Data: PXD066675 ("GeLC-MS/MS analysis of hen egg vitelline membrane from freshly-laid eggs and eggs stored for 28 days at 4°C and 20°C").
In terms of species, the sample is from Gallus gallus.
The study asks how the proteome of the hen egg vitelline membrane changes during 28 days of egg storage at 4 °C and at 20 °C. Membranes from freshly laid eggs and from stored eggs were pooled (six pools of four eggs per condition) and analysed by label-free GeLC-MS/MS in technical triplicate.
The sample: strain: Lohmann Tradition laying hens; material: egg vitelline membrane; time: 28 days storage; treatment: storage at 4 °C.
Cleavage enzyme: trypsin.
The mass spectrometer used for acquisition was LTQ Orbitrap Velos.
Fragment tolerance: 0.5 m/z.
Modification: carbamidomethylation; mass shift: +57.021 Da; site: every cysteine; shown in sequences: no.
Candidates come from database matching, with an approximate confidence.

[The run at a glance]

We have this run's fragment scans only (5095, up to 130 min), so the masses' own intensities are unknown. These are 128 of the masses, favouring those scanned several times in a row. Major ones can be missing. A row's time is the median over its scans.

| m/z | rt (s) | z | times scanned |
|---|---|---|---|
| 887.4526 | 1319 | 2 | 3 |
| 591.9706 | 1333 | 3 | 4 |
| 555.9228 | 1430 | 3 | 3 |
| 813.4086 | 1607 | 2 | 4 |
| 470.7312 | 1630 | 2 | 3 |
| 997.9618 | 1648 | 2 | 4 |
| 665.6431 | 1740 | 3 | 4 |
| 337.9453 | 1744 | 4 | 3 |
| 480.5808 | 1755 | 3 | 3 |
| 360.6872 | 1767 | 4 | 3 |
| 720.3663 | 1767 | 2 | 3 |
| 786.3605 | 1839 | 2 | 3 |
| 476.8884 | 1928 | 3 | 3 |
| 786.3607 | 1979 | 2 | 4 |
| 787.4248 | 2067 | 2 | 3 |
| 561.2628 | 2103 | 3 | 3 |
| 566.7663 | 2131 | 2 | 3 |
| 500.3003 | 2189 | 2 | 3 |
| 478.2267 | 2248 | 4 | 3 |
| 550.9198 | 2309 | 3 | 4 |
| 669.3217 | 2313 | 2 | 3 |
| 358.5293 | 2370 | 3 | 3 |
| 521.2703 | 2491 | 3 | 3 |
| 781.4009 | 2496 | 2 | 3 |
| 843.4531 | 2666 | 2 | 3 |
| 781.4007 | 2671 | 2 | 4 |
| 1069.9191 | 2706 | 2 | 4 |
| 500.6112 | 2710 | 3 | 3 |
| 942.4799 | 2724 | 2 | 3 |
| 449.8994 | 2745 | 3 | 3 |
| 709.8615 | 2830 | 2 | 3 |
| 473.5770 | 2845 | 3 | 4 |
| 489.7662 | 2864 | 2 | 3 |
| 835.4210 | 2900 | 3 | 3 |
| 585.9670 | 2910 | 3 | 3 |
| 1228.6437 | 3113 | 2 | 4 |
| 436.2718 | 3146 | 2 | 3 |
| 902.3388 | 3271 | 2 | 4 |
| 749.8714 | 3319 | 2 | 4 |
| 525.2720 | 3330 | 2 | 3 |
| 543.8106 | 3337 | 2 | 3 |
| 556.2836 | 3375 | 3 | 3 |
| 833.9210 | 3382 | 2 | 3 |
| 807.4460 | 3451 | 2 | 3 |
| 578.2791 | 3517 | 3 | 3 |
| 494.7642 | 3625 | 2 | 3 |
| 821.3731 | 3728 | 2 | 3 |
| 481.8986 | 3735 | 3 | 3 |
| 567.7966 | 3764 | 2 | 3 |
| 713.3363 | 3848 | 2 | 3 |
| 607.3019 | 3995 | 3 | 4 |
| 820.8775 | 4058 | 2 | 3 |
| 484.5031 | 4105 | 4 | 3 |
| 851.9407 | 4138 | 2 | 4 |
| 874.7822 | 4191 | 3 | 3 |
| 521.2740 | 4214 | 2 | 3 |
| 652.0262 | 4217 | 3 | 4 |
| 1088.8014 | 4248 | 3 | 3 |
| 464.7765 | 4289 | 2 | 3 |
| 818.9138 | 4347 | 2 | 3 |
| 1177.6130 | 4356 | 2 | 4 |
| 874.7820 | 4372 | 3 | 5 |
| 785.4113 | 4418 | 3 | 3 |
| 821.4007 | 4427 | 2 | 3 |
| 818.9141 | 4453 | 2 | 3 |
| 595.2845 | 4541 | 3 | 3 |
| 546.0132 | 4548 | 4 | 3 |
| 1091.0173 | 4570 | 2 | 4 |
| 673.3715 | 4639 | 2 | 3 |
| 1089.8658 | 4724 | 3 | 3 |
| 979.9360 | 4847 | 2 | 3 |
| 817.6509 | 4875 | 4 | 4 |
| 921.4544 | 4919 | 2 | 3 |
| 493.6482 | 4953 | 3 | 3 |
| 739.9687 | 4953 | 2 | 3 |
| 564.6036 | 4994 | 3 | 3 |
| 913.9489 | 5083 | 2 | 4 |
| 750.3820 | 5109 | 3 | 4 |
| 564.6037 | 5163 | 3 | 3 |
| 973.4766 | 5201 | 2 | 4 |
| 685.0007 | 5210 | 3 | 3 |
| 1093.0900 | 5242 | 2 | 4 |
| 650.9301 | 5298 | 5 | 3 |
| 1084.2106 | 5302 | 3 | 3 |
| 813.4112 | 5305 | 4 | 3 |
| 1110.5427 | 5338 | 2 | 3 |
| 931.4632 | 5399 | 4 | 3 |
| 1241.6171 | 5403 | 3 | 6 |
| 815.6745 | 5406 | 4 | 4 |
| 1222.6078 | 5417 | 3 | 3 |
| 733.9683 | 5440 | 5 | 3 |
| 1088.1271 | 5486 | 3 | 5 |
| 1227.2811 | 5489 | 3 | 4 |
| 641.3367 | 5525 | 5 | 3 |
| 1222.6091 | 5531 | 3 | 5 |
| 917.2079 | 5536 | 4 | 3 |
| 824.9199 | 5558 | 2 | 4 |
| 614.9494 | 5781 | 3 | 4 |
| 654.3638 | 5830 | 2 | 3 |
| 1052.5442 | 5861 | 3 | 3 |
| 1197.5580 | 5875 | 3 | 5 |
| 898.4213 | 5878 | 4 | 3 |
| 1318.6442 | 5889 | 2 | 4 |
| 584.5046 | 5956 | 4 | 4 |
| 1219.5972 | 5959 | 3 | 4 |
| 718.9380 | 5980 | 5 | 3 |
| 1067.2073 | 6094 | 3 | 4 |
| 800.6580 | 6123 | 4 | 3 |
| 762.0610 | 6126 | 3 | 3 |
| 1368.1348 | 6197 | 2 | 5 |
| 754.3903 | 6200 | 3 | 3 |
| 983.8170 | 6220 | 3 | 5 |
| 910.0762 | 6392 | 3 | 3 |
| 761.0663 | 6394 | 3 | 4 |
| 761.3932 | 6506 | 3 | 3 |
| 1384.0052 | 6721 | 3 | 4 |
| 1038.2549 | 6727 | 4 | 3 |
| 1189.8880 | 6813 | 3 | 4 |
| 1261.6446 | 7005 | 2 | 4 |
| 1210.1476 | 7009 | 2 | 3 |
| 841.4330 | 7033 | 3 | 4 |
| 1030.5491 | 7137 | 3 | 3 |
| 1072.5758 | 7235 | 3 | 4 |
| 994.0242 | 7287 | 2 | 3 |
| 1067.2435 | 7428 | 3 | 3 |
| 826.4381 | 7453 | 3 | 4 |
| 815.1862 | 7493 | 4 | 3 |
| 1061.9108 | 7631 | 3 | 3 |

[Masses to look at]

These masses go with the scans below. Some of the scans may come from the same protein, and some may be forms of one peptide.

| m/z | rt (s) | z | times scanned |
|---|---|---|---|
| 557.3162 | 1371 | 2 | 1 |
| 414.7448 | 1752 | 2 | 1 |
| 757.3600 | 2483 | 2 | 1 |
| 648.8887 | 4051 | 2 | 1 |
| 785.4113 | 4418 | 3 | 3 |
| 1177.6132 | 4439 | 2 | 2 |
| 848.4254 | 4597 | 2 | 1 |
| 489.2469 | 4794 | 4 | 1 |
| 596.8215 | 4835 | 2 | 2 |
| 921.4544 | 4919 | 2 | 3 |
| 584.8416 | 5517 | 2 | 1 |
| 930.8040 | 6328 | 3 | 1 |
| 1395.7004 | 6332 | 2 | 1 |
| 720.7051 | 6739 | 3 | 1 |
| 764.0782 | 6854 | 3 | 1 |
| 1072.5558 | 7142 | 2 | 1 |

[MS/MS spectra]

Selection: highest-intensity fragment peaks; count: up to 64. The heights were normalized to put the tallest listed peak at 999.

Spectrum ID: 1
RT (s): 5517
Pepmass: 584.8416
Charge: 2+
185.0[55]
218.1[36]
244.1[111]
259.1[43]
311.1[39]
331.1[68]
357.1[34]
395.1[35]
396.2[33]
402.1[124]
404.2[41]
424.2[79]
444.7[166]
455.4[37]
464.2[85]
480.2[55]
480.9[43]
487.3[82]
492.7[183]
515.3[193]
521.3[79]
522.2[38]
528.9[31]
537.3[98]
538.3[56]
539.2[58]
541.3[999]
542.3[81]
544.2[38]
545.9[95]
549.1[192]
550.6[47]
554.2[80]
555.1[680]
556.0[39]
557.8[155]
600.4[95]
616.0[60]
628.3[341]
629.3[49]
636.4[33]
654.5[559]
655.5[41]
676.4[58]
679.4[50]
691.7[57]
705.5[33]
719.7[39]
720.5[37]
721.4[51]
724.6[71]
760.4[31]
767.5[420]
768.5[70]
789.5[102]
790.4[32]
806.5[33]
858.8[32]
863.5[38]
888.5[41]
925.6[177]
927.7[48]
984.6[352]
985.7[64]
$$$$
Peak labels:
| m/z | ion |
|---|---|
| 244.1 | y2 +PK |
| 541.3 | y5 +PSL |
| 654.5 | y6 +I |
| 767.5 | y7 +I |
| 464.2 | y8^2+ +C |
| 984.6 | y9 +G |
| 492.7 | y9^2+ |
| 185.0 | b2 +AL |
| 402.1 | b4 +GC |
| 515.3 | b5 +I |
| 628.3 | b6 +I |
| 925.6 | b9 +PSL |
| 636.4 | y6-H2O |
| 487.3 | a5 |
| 600.4 | a6 |
| 542.3 | y5 iso1 |
| 629.3 | b6 iso1 |
| 655.5 | y6 iso1 |
| 768.5 | y7 iso1 |
| 985.7 | y9 iso1 |
Match: ALGCIIPSLPK
Reliability: 99%

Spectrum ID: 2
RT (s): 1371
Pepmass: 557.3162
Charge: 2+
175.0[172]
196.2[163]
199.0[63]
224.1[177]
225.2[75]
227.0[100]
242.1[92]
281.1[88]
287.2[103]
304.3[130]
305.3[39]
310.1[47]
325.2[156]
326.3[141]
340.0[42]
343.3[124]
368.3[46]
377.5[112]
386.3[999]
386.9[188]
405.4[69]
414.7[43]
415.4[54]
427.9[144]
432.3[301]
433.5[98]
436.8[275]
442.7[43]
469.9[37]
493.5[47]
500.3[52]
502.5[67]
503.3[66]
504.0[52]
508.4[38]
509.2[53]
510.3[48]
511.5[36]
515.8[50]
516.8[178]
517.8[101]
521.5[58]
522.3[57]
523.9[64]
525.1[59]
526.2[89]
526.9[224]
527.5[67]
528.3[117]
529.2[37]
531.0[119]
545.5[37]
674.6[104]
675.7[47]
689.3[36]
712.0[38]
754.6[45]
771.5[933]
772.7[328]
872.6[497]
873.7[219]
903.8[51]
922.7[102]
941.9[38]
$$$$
Peak labels:
| m/z | ion |
|---|---|
| 175.0 | y1 +R |
| 304.3 | y2 +E |
| 432.3 | y3 +K |
| 545.5 | y4 +I |
| 674.6 | y5 +E |
| 771.5 | y6 +P |
| 386.3 | y6^2+ |
| 872.6 | y7 +T |
| 436.8 | y7^2+ |
| 493.5 | y8^2+ +L |
| 242.1 | b2 +QL |
| 343.3 | b3 +T |
| 287.2 | y2-NH3 |
| 415.4 | y3-NH3 |
| 527.5 | y4-H2O |
| 377.5 | y6-H2O^2+ |
| 224.1 | b2-H2O |
| 325.2 | b3-H2O |
| 433.5 | y3 iso1 |
| 675.7 | y5 iso1 |
| 873.7 | y7 iso1 |
Match: QLTPEIKER
Reliability: 99%

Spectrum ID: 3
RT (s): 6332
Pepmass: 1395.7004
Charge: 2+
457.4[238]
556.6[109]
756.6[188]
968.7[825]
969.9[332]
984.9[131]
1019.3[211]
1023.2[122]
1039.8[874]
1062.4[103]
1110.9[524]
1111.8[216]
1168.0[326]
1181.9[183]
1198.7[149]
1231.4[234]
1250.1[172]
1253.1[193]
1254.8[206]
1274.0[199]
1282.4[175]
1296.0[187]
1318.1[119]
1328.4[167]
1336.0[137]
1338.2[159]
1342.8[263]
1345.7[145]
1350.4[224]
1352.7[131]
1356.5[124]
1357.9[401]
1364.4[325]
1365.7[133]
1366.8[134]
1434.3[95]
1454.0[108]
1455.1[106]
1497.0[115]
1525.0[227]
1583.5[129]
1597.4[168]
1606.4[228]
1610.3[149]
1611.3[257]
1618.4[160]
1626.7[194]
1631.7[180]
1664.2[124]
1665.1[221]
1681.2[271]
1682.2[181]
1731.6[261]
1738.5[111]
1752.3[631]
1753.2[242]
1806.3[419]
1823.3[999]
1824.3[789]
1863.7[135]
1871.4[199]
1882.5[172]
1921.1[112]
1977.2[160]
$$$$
Peak labels:
| m/z | ion |
|---|---|
| 556.6 | y5 |
| 756.6 | y7 +EA |
| 968.7 | y9 +PD |
| 1039.8 | y10 +A |
| 1110.9 | y11 +A |
| 1181.9 | y12 +A |
| 1253.1 | y13 +A |
| 1366.8 | y14 +N |
| 1454.0 | y15 +S |
| 1525.0 | y16 +A |
| 1168.0 | y23^2+ |
| 1681.2 | b17 |
| 1752.3 | b18 +A |
| 1823.3 | b19 +A |
| 1977.2 | y20-H2O |
| 1664.2 | b17-NH3 |
| 457.4 | y4 or b5 |
| 969.9 | y9 iso1 |
| 1111.8 | y11 iso1 |
| 1455.1 | y15 iso1 |
| 1682.2 | b17 iso1 |
| 1753.2 | b18 iso1 |
| 1824.3 | b19 iso1 |
Match: AANISPELLDLEASNAAAAPDEAVPQGR
Reliability: 90%

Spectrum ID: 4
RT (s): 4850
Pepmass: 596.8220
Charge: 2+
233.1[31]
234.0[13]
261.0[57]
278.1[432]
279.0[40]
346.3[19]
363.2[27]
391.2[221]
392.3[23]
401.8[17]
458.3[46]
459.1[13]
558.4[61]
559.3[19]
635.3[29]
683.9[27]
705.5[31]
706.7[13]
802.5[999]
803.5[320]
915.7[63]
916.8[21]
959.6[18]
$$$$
Peak labels:
| m/z | ion |
|---|---|
| 558.4 | y5 |
| 705.5 | y6 +F |
| 802.5 | y7 +P |
| 915.7 | y8 +I |
| 458.3 | y8^2+ |
| 278.1 | b2 +YN |
| 391.2 | b3 +I |
| 635.3 | b5 +PF |
| 959.6 | b8 +PQV |
| 261.0 | b2-NH3 |
| 363.2 | a3 |
| 392.3 | b3 iso1 |
| 559.3 | y5 iso1 |
| 803.5 | y7 iso1 |
| 916.8 | y8 iso1 |
Match: YNIPFPQVSK
Reliability: 99%

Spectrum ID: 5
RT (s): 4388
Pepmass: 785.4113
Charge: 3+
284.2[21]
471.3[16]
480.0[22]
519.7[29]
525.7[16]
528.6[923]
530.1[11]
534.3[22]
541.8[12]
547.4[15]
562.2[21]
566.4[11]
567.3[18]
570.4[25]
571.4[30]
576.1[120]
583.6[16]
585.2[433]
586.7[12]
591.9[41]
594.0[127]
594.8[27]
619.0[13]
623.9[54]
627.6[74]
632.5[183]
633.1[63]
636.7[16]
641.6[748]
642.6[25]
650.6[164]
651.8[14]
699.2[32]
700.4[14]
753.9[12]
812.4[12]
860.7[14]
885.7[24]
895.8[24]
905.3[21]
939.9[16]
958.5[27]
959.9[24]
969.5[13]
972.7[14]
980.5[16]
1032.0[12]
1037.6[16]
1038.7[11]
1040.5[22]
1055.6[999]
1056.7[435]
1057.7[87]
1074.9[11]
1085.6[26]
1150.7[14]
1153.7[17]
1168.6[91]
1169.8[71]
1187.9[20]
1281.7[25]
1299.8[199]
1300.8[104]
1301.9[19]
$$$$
Peak labels:
| m/z | ion |
|---|---|
| 958.5 | y9 |
| 480.0 | y9^2+ |
| 1055.6 | y10 +P |
| 528.6 | y10^2+ |
| 1168.6 | y11 +L |
| 585.2 | y11^2+ |
| 570.4 | b6 |
| 1085.6 | b11 |
| 594.0 | b12^2+ +T |
| 1299.8 | b13 +L |
| 650.6 | b13^2+ |
| 576.1 | y11-H2O^2+ |
| 534.3 | b11-H2O^2+ |
| 1281.7 | b13-H2O |
| 641.6 | b13-H2O^2+ |
| 1056.7 | y10 iso1 |
| 1169.8 | y11 iso1 |
| 1300.8 | b13 iso1 |
Match: KGSPAEESVSLTLPPNTVEGSVR
Reliability: 90%

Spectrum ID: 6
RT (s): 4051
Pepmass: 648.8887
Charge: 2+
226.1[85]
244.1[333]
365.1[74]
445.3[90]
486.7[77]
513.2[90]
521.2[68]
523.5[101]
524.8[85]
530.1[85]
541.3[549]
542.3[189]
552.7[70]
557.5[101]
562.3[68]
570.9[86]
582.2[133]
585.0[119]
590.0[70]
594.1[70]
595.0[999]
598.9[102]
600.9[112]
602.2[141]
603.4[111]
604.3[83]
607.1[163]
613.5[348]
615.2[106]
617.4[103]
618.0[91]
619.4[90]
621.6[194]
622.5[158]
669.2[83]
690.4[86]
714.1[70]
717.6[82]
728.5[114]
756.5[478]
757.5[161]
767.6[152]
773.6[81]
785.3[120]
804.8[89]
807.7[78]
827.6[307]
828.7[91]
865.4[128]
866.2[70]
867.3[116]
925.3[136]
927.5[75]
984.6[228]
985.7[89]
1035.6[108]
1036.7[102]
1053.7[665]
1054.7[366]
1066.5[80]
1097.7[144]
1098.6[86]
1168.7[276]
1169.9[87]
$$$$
Against scan 1, the neutral mass is about 128.09 Da heavier. Recurring here: scan 1's y2, y5, y7 and y9. Moved by the same mass: that scan's b6 to 756.5 (b7 here), b9 to 1053.7 (b10 here).
Peak labels:
| m/z | ion |
|---|---|
| 244.1 | y2 +PK |
| 541.3 | y5 +PSL |
| 767.6 | y7 +II |
| 927.5 | y8 +C |
| 984.6 | y9 +G |
| 1097.7 | y10 +L |
| 1168.7 | y11 +A |
| 585.0 | y11^2+ |
| 756.5 | b7 |
| 1053.7 | b10 +PSL |
| 1035.6 | b10-H2O |
| 728.5 | a7 |
| 542.3 | y5 iso1 |
| 757.5 | b7 iso1 |
| 985.7 | y9 iso1 |
| 1054.7 | b10 iso1 |
| 1098.6 | y10 iso1 |
| 1169.9 | y11 iso1 |
Match: KALGCIIPSLPK
Reliability: 99%

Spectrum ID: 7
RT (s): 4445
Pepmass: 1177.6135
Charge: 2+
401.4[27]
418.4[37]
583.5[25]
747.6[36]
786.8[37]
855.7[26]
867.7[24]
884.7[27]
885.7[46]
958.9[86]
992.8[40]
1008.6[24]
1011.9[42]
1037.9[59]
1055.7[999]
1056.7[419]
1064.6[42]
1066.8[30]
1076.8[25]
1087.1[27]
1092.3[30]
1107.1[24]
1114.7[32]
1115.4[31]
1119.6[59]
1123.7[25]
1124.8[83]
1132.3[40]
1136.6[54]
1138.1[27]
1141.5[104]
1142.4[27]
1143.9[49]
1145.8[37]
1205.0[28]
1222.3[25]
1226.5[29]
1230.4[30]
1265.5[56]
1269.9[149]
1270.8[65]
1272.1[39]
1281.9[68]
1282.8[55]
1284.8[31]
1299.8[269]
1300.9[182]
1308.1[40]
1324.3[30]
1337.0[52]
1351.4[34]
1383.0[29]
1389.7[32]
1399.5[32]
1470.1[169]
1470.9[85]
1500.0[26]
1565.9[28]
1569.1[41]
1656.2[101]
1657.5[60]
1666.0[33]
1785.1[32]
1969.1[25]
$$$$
Same neutral mass as scan 5, in a different charge state. The peaks in common include that scan's b13, y9 and y10.
Peak labels:
| m/z | ion |
|---|---|
| 418.4 | y4 |
| 747.6 | y7 +TVE |
| 958.9 | y9 +PN |
| 1055.7 | y10 +P |
| 1269.9 | y12 +TL |
| 1383.0 | y13 +L |
| 1470.1 | y14 +S |
| 1569.1 | y15 +V |
| 1656.2 | y16 +S |
| 1785.1 | y17 +E |
| 885.7 | b9 |
| 1299.8 | b13 |
| 401.4 | y4-NH3 |
| 867.7 | b9-H2O |
| 1281.9 | b13-H2O |
| 1056.7 | y10 iso1 |
| 1270.8 | y12 iso1 |
| 1300.9 | b13 iso1 |
| 1470.9 | y14 iso1 |
Match: KGSPAEESVSLTLPPNTVEGSVR
Reliability: 99%

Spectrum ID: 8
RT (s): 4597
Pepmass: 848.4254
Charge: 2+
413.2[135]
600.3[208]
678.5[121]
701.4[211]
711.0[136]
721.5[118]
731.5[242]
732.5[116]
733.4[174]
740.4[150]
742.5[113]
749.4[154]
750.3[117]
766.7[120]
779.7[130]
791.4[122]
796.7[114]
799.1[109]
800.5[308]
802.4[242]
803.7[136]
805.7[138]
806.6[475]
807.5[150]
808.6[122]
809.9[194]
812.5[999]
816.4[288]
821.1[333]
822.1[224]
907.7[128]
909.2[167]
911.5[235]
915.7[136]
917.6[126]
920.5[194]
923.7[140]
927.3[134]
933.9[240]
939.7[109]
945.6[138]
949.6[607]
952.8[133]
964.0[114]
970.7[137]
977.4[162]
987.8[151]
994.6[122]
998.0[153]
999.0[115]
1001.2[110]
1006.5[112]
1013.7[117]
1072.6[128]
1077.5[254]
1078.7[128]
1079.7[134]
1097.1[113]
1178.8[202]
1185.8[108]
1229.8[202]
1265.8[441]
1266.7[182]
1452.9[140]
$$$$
Peak labels:
| m/z | ion |
|---|---|
| 600.3 | y6 |
| 701.4 | y7 +T |
| 802.4 | y8 +T |
| 949.6 | y9 +F |
| 1077.5 | y10 +Q |
| 1178.8 | y11 +T |
| 1265.8 | y12 +S |
| 1452.9 | b14 |
| 413.2 | b4-H2O or y4-NH3 |
Match: SETLSTQFTTGLDAPK
Reliability: 99%

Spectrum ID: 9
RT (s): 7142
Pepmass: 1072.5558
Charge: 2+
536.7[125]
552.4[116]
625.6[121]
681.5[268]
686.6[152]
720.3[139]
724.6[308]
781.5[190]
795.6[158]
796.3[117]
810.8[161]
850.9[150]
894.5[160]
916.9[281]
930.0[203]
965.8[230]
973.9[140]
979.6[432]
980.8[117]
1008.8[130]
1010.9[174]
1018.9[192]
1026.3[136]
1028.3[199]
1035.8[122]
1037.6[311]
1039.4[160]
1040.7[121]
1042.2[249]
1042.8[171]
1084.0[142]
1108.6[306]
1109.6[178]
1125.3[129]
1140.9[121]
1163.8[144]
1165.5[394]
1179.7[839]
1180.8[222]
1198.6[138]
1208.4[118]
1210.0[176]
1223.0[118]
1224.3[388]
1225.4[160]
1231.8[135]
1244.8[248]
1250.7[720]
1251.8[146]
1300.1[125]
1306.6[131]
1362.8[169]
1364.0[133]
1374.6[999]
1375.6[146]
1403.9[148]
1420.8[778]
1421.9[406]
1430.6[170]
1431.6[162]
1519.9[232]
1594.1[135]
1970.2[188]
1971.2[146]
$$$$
Peak labels:
| m/z | ion |
|---|---|
| 552.4 | y4 |
| 681.5 | y5 +E |
| 979.6 | y8 +GLQ |
| 1108.6 | y9 +E |
| 1179.7 | y10 +A |
| 1250.7 | y11 +A |
| 1420.8 | y13 +GI |
| 1519.9 | y14 +V |
| 625.6 | b6 |
| 724.6 | b7 +V |
| 781.5 | b8 +G |
| 894.5 | b9 +I |
| 965.8 | b10 +A |
| 1165.5 | b12 +AE |
| 1970.2 | b19 |
| 1403.9 | y13-NH3 |
| 1109.6 | y9 iso1 |
| 1180.8 | y10 iso1 |
| 1251.8 | y11 iso1 |
| 1421.9 | y13 iso1 |
| 1971.2 | b19 iso1 |
Match: VADPIEVGIAAEGLQEMFVR
Reliability: 99%

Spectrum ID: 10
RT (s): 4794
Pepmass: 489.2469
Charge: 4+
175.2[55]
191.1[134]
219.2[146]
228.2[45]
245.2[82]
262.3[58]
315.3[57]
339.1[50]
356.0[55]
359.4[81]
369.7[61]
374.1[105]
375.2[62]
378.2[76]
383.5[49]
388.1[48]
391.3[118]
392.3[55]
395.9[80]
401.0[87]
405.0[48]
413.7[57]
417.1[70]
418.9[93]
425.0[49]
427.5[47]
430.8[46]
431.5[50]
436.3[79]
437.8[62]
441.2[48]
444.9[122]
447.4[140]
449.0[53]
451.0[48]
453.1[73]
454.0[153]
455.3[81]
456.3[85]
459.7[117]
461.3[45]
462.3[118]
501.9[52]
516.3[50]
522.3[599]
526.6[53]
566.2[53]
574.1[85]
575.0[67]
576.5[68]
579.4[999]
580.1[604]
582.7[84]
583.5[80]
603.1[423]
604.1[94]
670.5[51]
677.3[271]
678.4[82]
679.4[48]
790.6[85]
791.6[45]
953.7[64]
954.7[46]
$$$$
Peak labels: no ion series assigned
Match: unassigned

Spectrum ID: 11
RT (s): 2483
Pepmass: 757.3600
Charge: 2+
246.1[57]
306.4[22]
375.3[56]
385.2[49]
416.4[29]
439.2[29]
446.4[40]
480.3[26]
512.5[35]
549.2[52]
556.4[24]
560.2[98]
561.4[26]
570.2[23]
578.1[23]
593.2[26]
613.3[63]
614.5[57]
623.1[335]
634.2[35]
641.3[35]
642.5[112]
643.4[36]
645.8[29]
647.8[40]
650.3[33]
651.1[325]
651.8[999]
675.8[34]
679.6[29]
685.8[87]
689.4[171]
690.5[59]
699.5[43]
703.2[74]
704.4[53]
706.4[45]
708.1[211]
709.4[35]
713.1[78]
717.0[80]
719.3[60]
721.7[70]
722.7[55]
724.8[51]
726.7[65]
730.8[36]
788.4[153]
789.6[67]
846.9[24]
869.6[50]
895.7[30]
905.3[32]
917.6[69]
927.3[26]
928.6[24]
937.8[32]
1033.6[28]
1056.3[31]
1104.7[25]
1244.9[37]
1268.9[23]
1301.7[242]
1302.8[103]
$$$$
Peak labels:
| m/z | ion |
|---|---|
| 246.1 | y2 +AR |
| 375.3 | y3 +E |
| 446.4 | y4 +A |
| 560.2 | y5 +N |
| 689.4 | y6 +E |
| 788.4 | y7 +V |
| 917.6 | y8 +E |
| 623.1 | y11^2+ +PDD |
| 1301.7 | y12 +G |
| 651.8 | y12^2+ |
| 708.1 | y13^2+ +I |
| 642.5 | y12-H2O^2+ |
| 561.4 | y5 iso1 |
| 690.5 | y6 iso1 |
| 789.6 | y7 iso1 |
| 1302.8 | y12 iso1 |
Match: VIGPDDEVENAEAR
Reliability: 99%

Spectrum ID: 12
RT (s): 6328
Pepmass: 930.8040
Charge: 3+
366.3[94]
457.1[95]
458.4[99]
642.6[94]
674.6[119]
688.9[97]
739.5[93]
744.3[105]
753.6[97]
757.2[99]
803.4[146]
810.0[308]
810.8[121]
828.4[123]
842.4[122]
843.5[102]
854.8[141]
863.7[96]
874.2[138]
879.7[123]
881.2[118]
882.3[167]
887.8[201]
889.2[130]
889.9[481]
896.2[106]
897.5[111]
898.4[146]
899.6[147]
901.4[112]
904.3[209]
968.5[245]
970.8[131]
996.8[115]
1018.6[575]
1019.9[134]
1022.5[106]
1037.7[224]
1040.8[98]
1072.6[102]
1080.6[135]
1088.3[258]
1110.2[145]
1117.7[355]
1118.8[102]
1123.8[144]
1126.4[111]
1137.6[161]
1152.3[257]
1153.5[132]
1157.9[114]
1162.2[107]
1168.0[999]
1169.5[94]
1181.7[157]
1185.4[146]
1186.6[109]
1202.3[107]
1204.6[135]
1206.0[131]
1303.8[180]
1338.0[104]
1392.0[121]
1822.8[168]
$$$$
Peak labels:
| m/z | ion |
|---|---|
| 968.5 | y9 |
| 1181.7 | y12 +AAA |
| 1137.6 | b11 |
| 1822.8 | b19 |
| 1117.7 | b23^2+ |
| 1022.5 | y10-NH3 |
| 1202.3 | y24-H2O^2+ |
| 457.1 | b5 or y4 |
| 1168.0 | y23^2+ or b24^2+ |
Match: AANISPELLDLEASNAAAAPDEAVPQGR
Reliability: 90%

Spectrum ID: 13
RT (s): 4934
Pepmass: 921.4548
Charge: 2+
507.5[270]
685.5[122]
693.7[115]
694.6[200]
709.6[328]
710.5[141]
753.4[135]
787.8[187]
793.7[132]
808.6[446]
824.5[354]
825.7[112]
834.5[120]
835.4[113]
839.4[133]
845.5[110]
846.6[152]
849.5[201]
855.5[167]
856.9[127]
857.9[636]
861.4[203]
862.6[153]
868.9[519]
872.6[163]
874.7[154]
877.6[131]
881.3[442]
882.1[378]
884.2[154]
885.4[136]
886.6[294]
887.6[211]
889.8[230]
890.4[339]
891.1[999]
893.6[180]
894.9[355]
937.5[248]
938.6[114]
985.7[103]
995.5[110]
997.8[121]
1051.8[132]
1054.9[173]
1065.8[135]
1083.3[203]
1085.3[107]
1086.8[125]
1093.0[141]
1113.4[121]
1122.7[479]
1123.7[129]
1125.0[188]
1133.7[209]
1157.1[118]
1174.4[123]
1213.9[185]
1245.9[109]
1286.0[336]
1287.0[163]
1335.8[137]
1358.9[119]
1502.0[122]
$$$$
Peak labels:
| m/z | ion |
|---|---|
| 507.5 | y4 |
| 709.6 | y6 +SD |
| 824.5 | y7 +D |
| 937.5 | y8 +I |
| 1065.8 | y9 +K |
| 1122.7 | y10 +G |
| 1286.0 | y11 +Y |
| 1502.0 | y13 +DT |
| 1133.7 | b10 |
| 1335.8 | b12 +SD |
| 877.6 | a8 |
| 710.5 | y6 iso1 |
| 825.7 | y7 iso1 |
| 938.6 | y8 iso1 |
| 1123.7 | y10 iso1 |
| 1287.0 | y11 iso1 |
Match: NIIDTYGKIDSDFQGR
Reliability: 99%

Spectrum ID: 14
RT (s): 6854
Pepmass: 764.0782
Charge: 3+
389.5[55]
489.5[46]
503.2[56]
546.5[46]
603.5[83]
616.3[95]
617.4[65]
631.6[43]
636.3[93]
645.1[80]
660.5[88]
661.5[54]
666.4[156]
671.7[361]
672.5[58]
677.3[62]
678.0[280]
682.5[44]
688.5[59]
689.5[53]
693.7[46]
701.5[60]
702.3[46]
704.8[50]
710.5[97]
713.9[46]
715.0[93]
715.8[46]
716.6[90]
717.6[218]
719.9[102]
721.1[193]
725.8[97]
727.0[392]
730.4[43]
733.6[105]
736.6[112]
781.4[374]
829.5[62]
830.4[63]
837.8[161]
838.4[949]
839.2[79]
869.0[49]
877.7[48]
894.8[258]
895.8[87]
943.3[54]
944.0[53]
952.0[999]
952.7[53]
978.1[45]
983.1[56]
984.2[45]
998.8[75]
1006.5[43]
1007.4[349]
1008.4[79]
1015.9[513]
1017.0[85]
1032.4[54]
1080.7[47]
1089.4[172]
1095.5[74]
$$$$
Peak labels:
| m/z | ion |
|---|---|
| 636.3 | y5 |
| 877.7 | y7 +LK |
| 660.5 | y11^2+ |
| 781.4 | y14^2+ +GAL |
| 838.4 | y15^2+ +N |
| 894.8 | y16^2+ +L |
| 952.0 | y17^2+ +N |
| 1015.9 | y18^2+ +Q |
| 1089.4 | y19^2+ +F |
| 503.2 | b4 |
| 616.3 | b5 +L |
| 730.4 | b6 +N |
Match: IFQNLNGALDEVVLKFENAR
Reliability: 99%

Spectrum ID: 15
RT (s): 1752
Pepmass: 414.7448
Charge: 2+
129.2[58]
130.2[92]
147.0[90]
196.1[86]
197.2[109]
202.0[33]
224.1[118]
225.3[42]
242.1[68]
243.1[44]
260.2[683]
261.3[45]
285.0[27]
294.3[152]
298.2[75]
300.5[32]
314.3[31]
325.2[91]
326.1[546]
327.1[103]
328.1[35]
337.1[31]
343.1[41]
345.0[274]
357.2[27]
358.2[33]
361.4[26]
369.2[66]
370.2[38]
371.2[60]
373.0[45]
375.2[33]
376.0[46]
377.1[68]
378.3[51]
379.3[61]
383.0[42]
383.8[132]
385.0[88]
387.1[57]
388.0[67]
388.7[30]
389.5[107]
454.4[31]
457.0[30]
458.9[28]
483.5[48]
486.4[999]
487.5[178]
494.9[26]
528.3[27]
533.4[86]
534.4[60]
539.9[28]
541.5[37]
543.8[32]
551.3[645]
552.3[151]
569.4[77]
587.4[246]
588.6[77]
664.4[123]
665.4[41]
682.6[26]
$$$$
Relative to scan 2, this peptide measures about 285.14 Da lighter. Moved by the same mass: that scan's y3 to 147.0 (y1 here), y4 to 260.2 (y2 here), y5 to 389.5 (y3 here), y6 to 486.4 (y4 here), y7 to 587.4 (y5 here).
Peak labels:
| m/z | ion |
|---|---|
| 147.0 | y1 +K |
| 260.2 | y2 +I |
| 389.5 | y3 +E |
| 486.4 | y4 +P |
| 587.4 | y5 +T |
| 294.3 | y5^2+ |
| 129.2 | y1-H2O |
| 130.2 | y1-NH3 |
| 224.1 | b2-H2O |
| 325.2 | b3-H2O |
| 326.1 | b3-NH3 |
| 551.3 | b5-H2O |
| 664.4 | b6-H2O |
| 487.5 | y4 iso1 |
| 588.6 | y5 iso1 |
Match: QLTPEIK
Reliability: 90%

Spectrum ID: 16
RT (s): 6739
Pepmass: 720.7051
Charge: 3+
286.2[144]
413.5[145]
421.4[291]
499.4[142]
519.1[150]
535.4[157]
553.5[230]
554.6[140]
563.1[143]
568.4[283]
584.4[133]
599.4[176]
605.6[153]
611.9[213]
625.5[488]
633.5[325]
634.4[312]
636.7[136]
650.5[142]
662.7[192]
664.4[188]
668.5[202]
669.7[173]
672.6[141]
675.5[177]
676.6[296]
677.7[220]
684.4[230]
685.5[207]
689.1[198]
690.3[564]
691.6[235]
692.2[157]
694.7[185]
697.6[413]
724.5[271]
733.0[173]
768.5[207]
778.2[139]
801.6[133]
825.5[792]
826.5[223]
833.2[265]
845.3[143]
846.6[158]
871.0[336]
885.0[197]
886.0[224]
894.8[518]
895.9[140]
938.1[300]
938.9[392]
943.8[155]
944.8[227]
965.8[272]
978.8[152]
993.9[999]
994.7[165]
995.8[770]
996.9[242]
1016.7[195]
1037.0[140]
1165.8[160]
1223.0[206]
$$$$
Against scan 9, this peptide measures about 16.00 Da heavier. The peaks in common include that scan's b6, b7, b9, b10 and b12. Shifted by that mass: that scan's y4 to 568.4, y5 to 697.6.
Peak labels:
| m/z | ion |
|---|---|
| 421.4 | y3 +FVR |
| 568.4 | y4 +M(+15.99) |
| 697.6 | y5 +E |
| 825.5 | y6 +Q |
| 413.5 | y6^2+ |
| 563.1 | y9^2+ +EGL |
| 690.3 | y12^2+ +IAA |
| 768.5 | y14^2+ +VG |
| 833.2 | y15^2+ +E |
| 938.1 | y17^2+ +PI |
| 286.2 | b3 +VAD |
| 625.5 | b6 +PIE |
| 724.5 | b7 +V |
| 894.8 | b9 +GI |
| 965.8 | b10 +A |
| 519.1 | b11^2+ +A |
| 1165.8 | b12 +E |
| 1223.0 | b13 +G |
| 668.5 | b14^2+ +L |
| 993.9 | b19^2+ |
| 995.8 | y8 or y18^2+ |
| 826.5 | y6 iso1 |
| 895.9 | b9 iso1 |
Match: VADPIEVGIAAEGLQEM(+15.99)FVR
Reliability: 99%

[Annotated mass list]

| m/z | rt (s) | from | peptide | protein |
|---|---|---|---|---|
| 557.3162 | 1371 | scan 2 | QLTPEIKER | A2ML1 |
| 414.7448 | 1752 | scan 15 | QLTPEIK | A2ML1 |
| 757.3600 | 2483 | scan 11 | VIGPDDEVENAEAR | PLOD1 |
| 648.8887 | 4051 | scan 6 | KALGCIIPSLPK | A2ML1 |
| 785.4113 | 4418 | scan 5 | KGSPAEESVSLTLPPNTVEGSVR | A2ML1 |
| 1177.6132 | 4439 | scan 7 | KGSPAEESVSLTLPPNTVEGSVR | A2ML1 |
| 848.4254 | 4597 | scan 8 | SETLSTQFTTGLDAPK | TNC |
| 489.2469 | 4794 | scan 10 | unknown | - |
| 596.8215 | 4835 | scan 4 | YNIPFPQVSK | A2ML1 |
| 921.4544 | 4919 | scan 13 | NIIDTYGKIDSDFQGR | PIGR |
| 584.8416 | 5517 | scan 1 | ALGCIIPSLPK | A2ML1 |
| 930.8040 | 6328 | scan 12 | AANISPELLDLEASNAAAAPDEAVPQGR | PIGR |
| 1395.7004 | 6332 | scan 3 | AANISPELLDLEASNAAAAPDEAVPQGR | PIGR |
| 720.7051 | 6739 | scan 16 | VADPIEVGIAAEGLQEM(+15.99)FVR | VTG1 |
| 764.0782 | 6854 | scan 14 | IFQNLNGALDEVVLKFENAR | PLOD1 |
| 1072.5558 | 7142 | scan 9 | VADPIEVGIAAEGLQEMFVR | VTG1 |

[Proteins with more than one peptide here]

- Scans 1, 2, 4, 5, 6, 7 and 15: 6 peptides of Alpha-2-macroglobulin like 1 (A2ML1, A0A8V0ZQ48). These scans cover residues 496-518, 568-576, 694-705 and 891-900 of its 1028 residues.
- Scans 3, 12 and 13: 2 peptides of Polymeric immunoglobulin receptor (PIGR, A0A8V1ACV0). These scans cover residues 196-211 and 476-503 of its 661 residues.
- Scans 11 and 14: 2 peptides of Procollagen-lysine,2-oxoglutarate 5-dioxygenase 1 (PLOD1, P24802). These scans cover residues 209-228 and 352-365 of its 730 residues.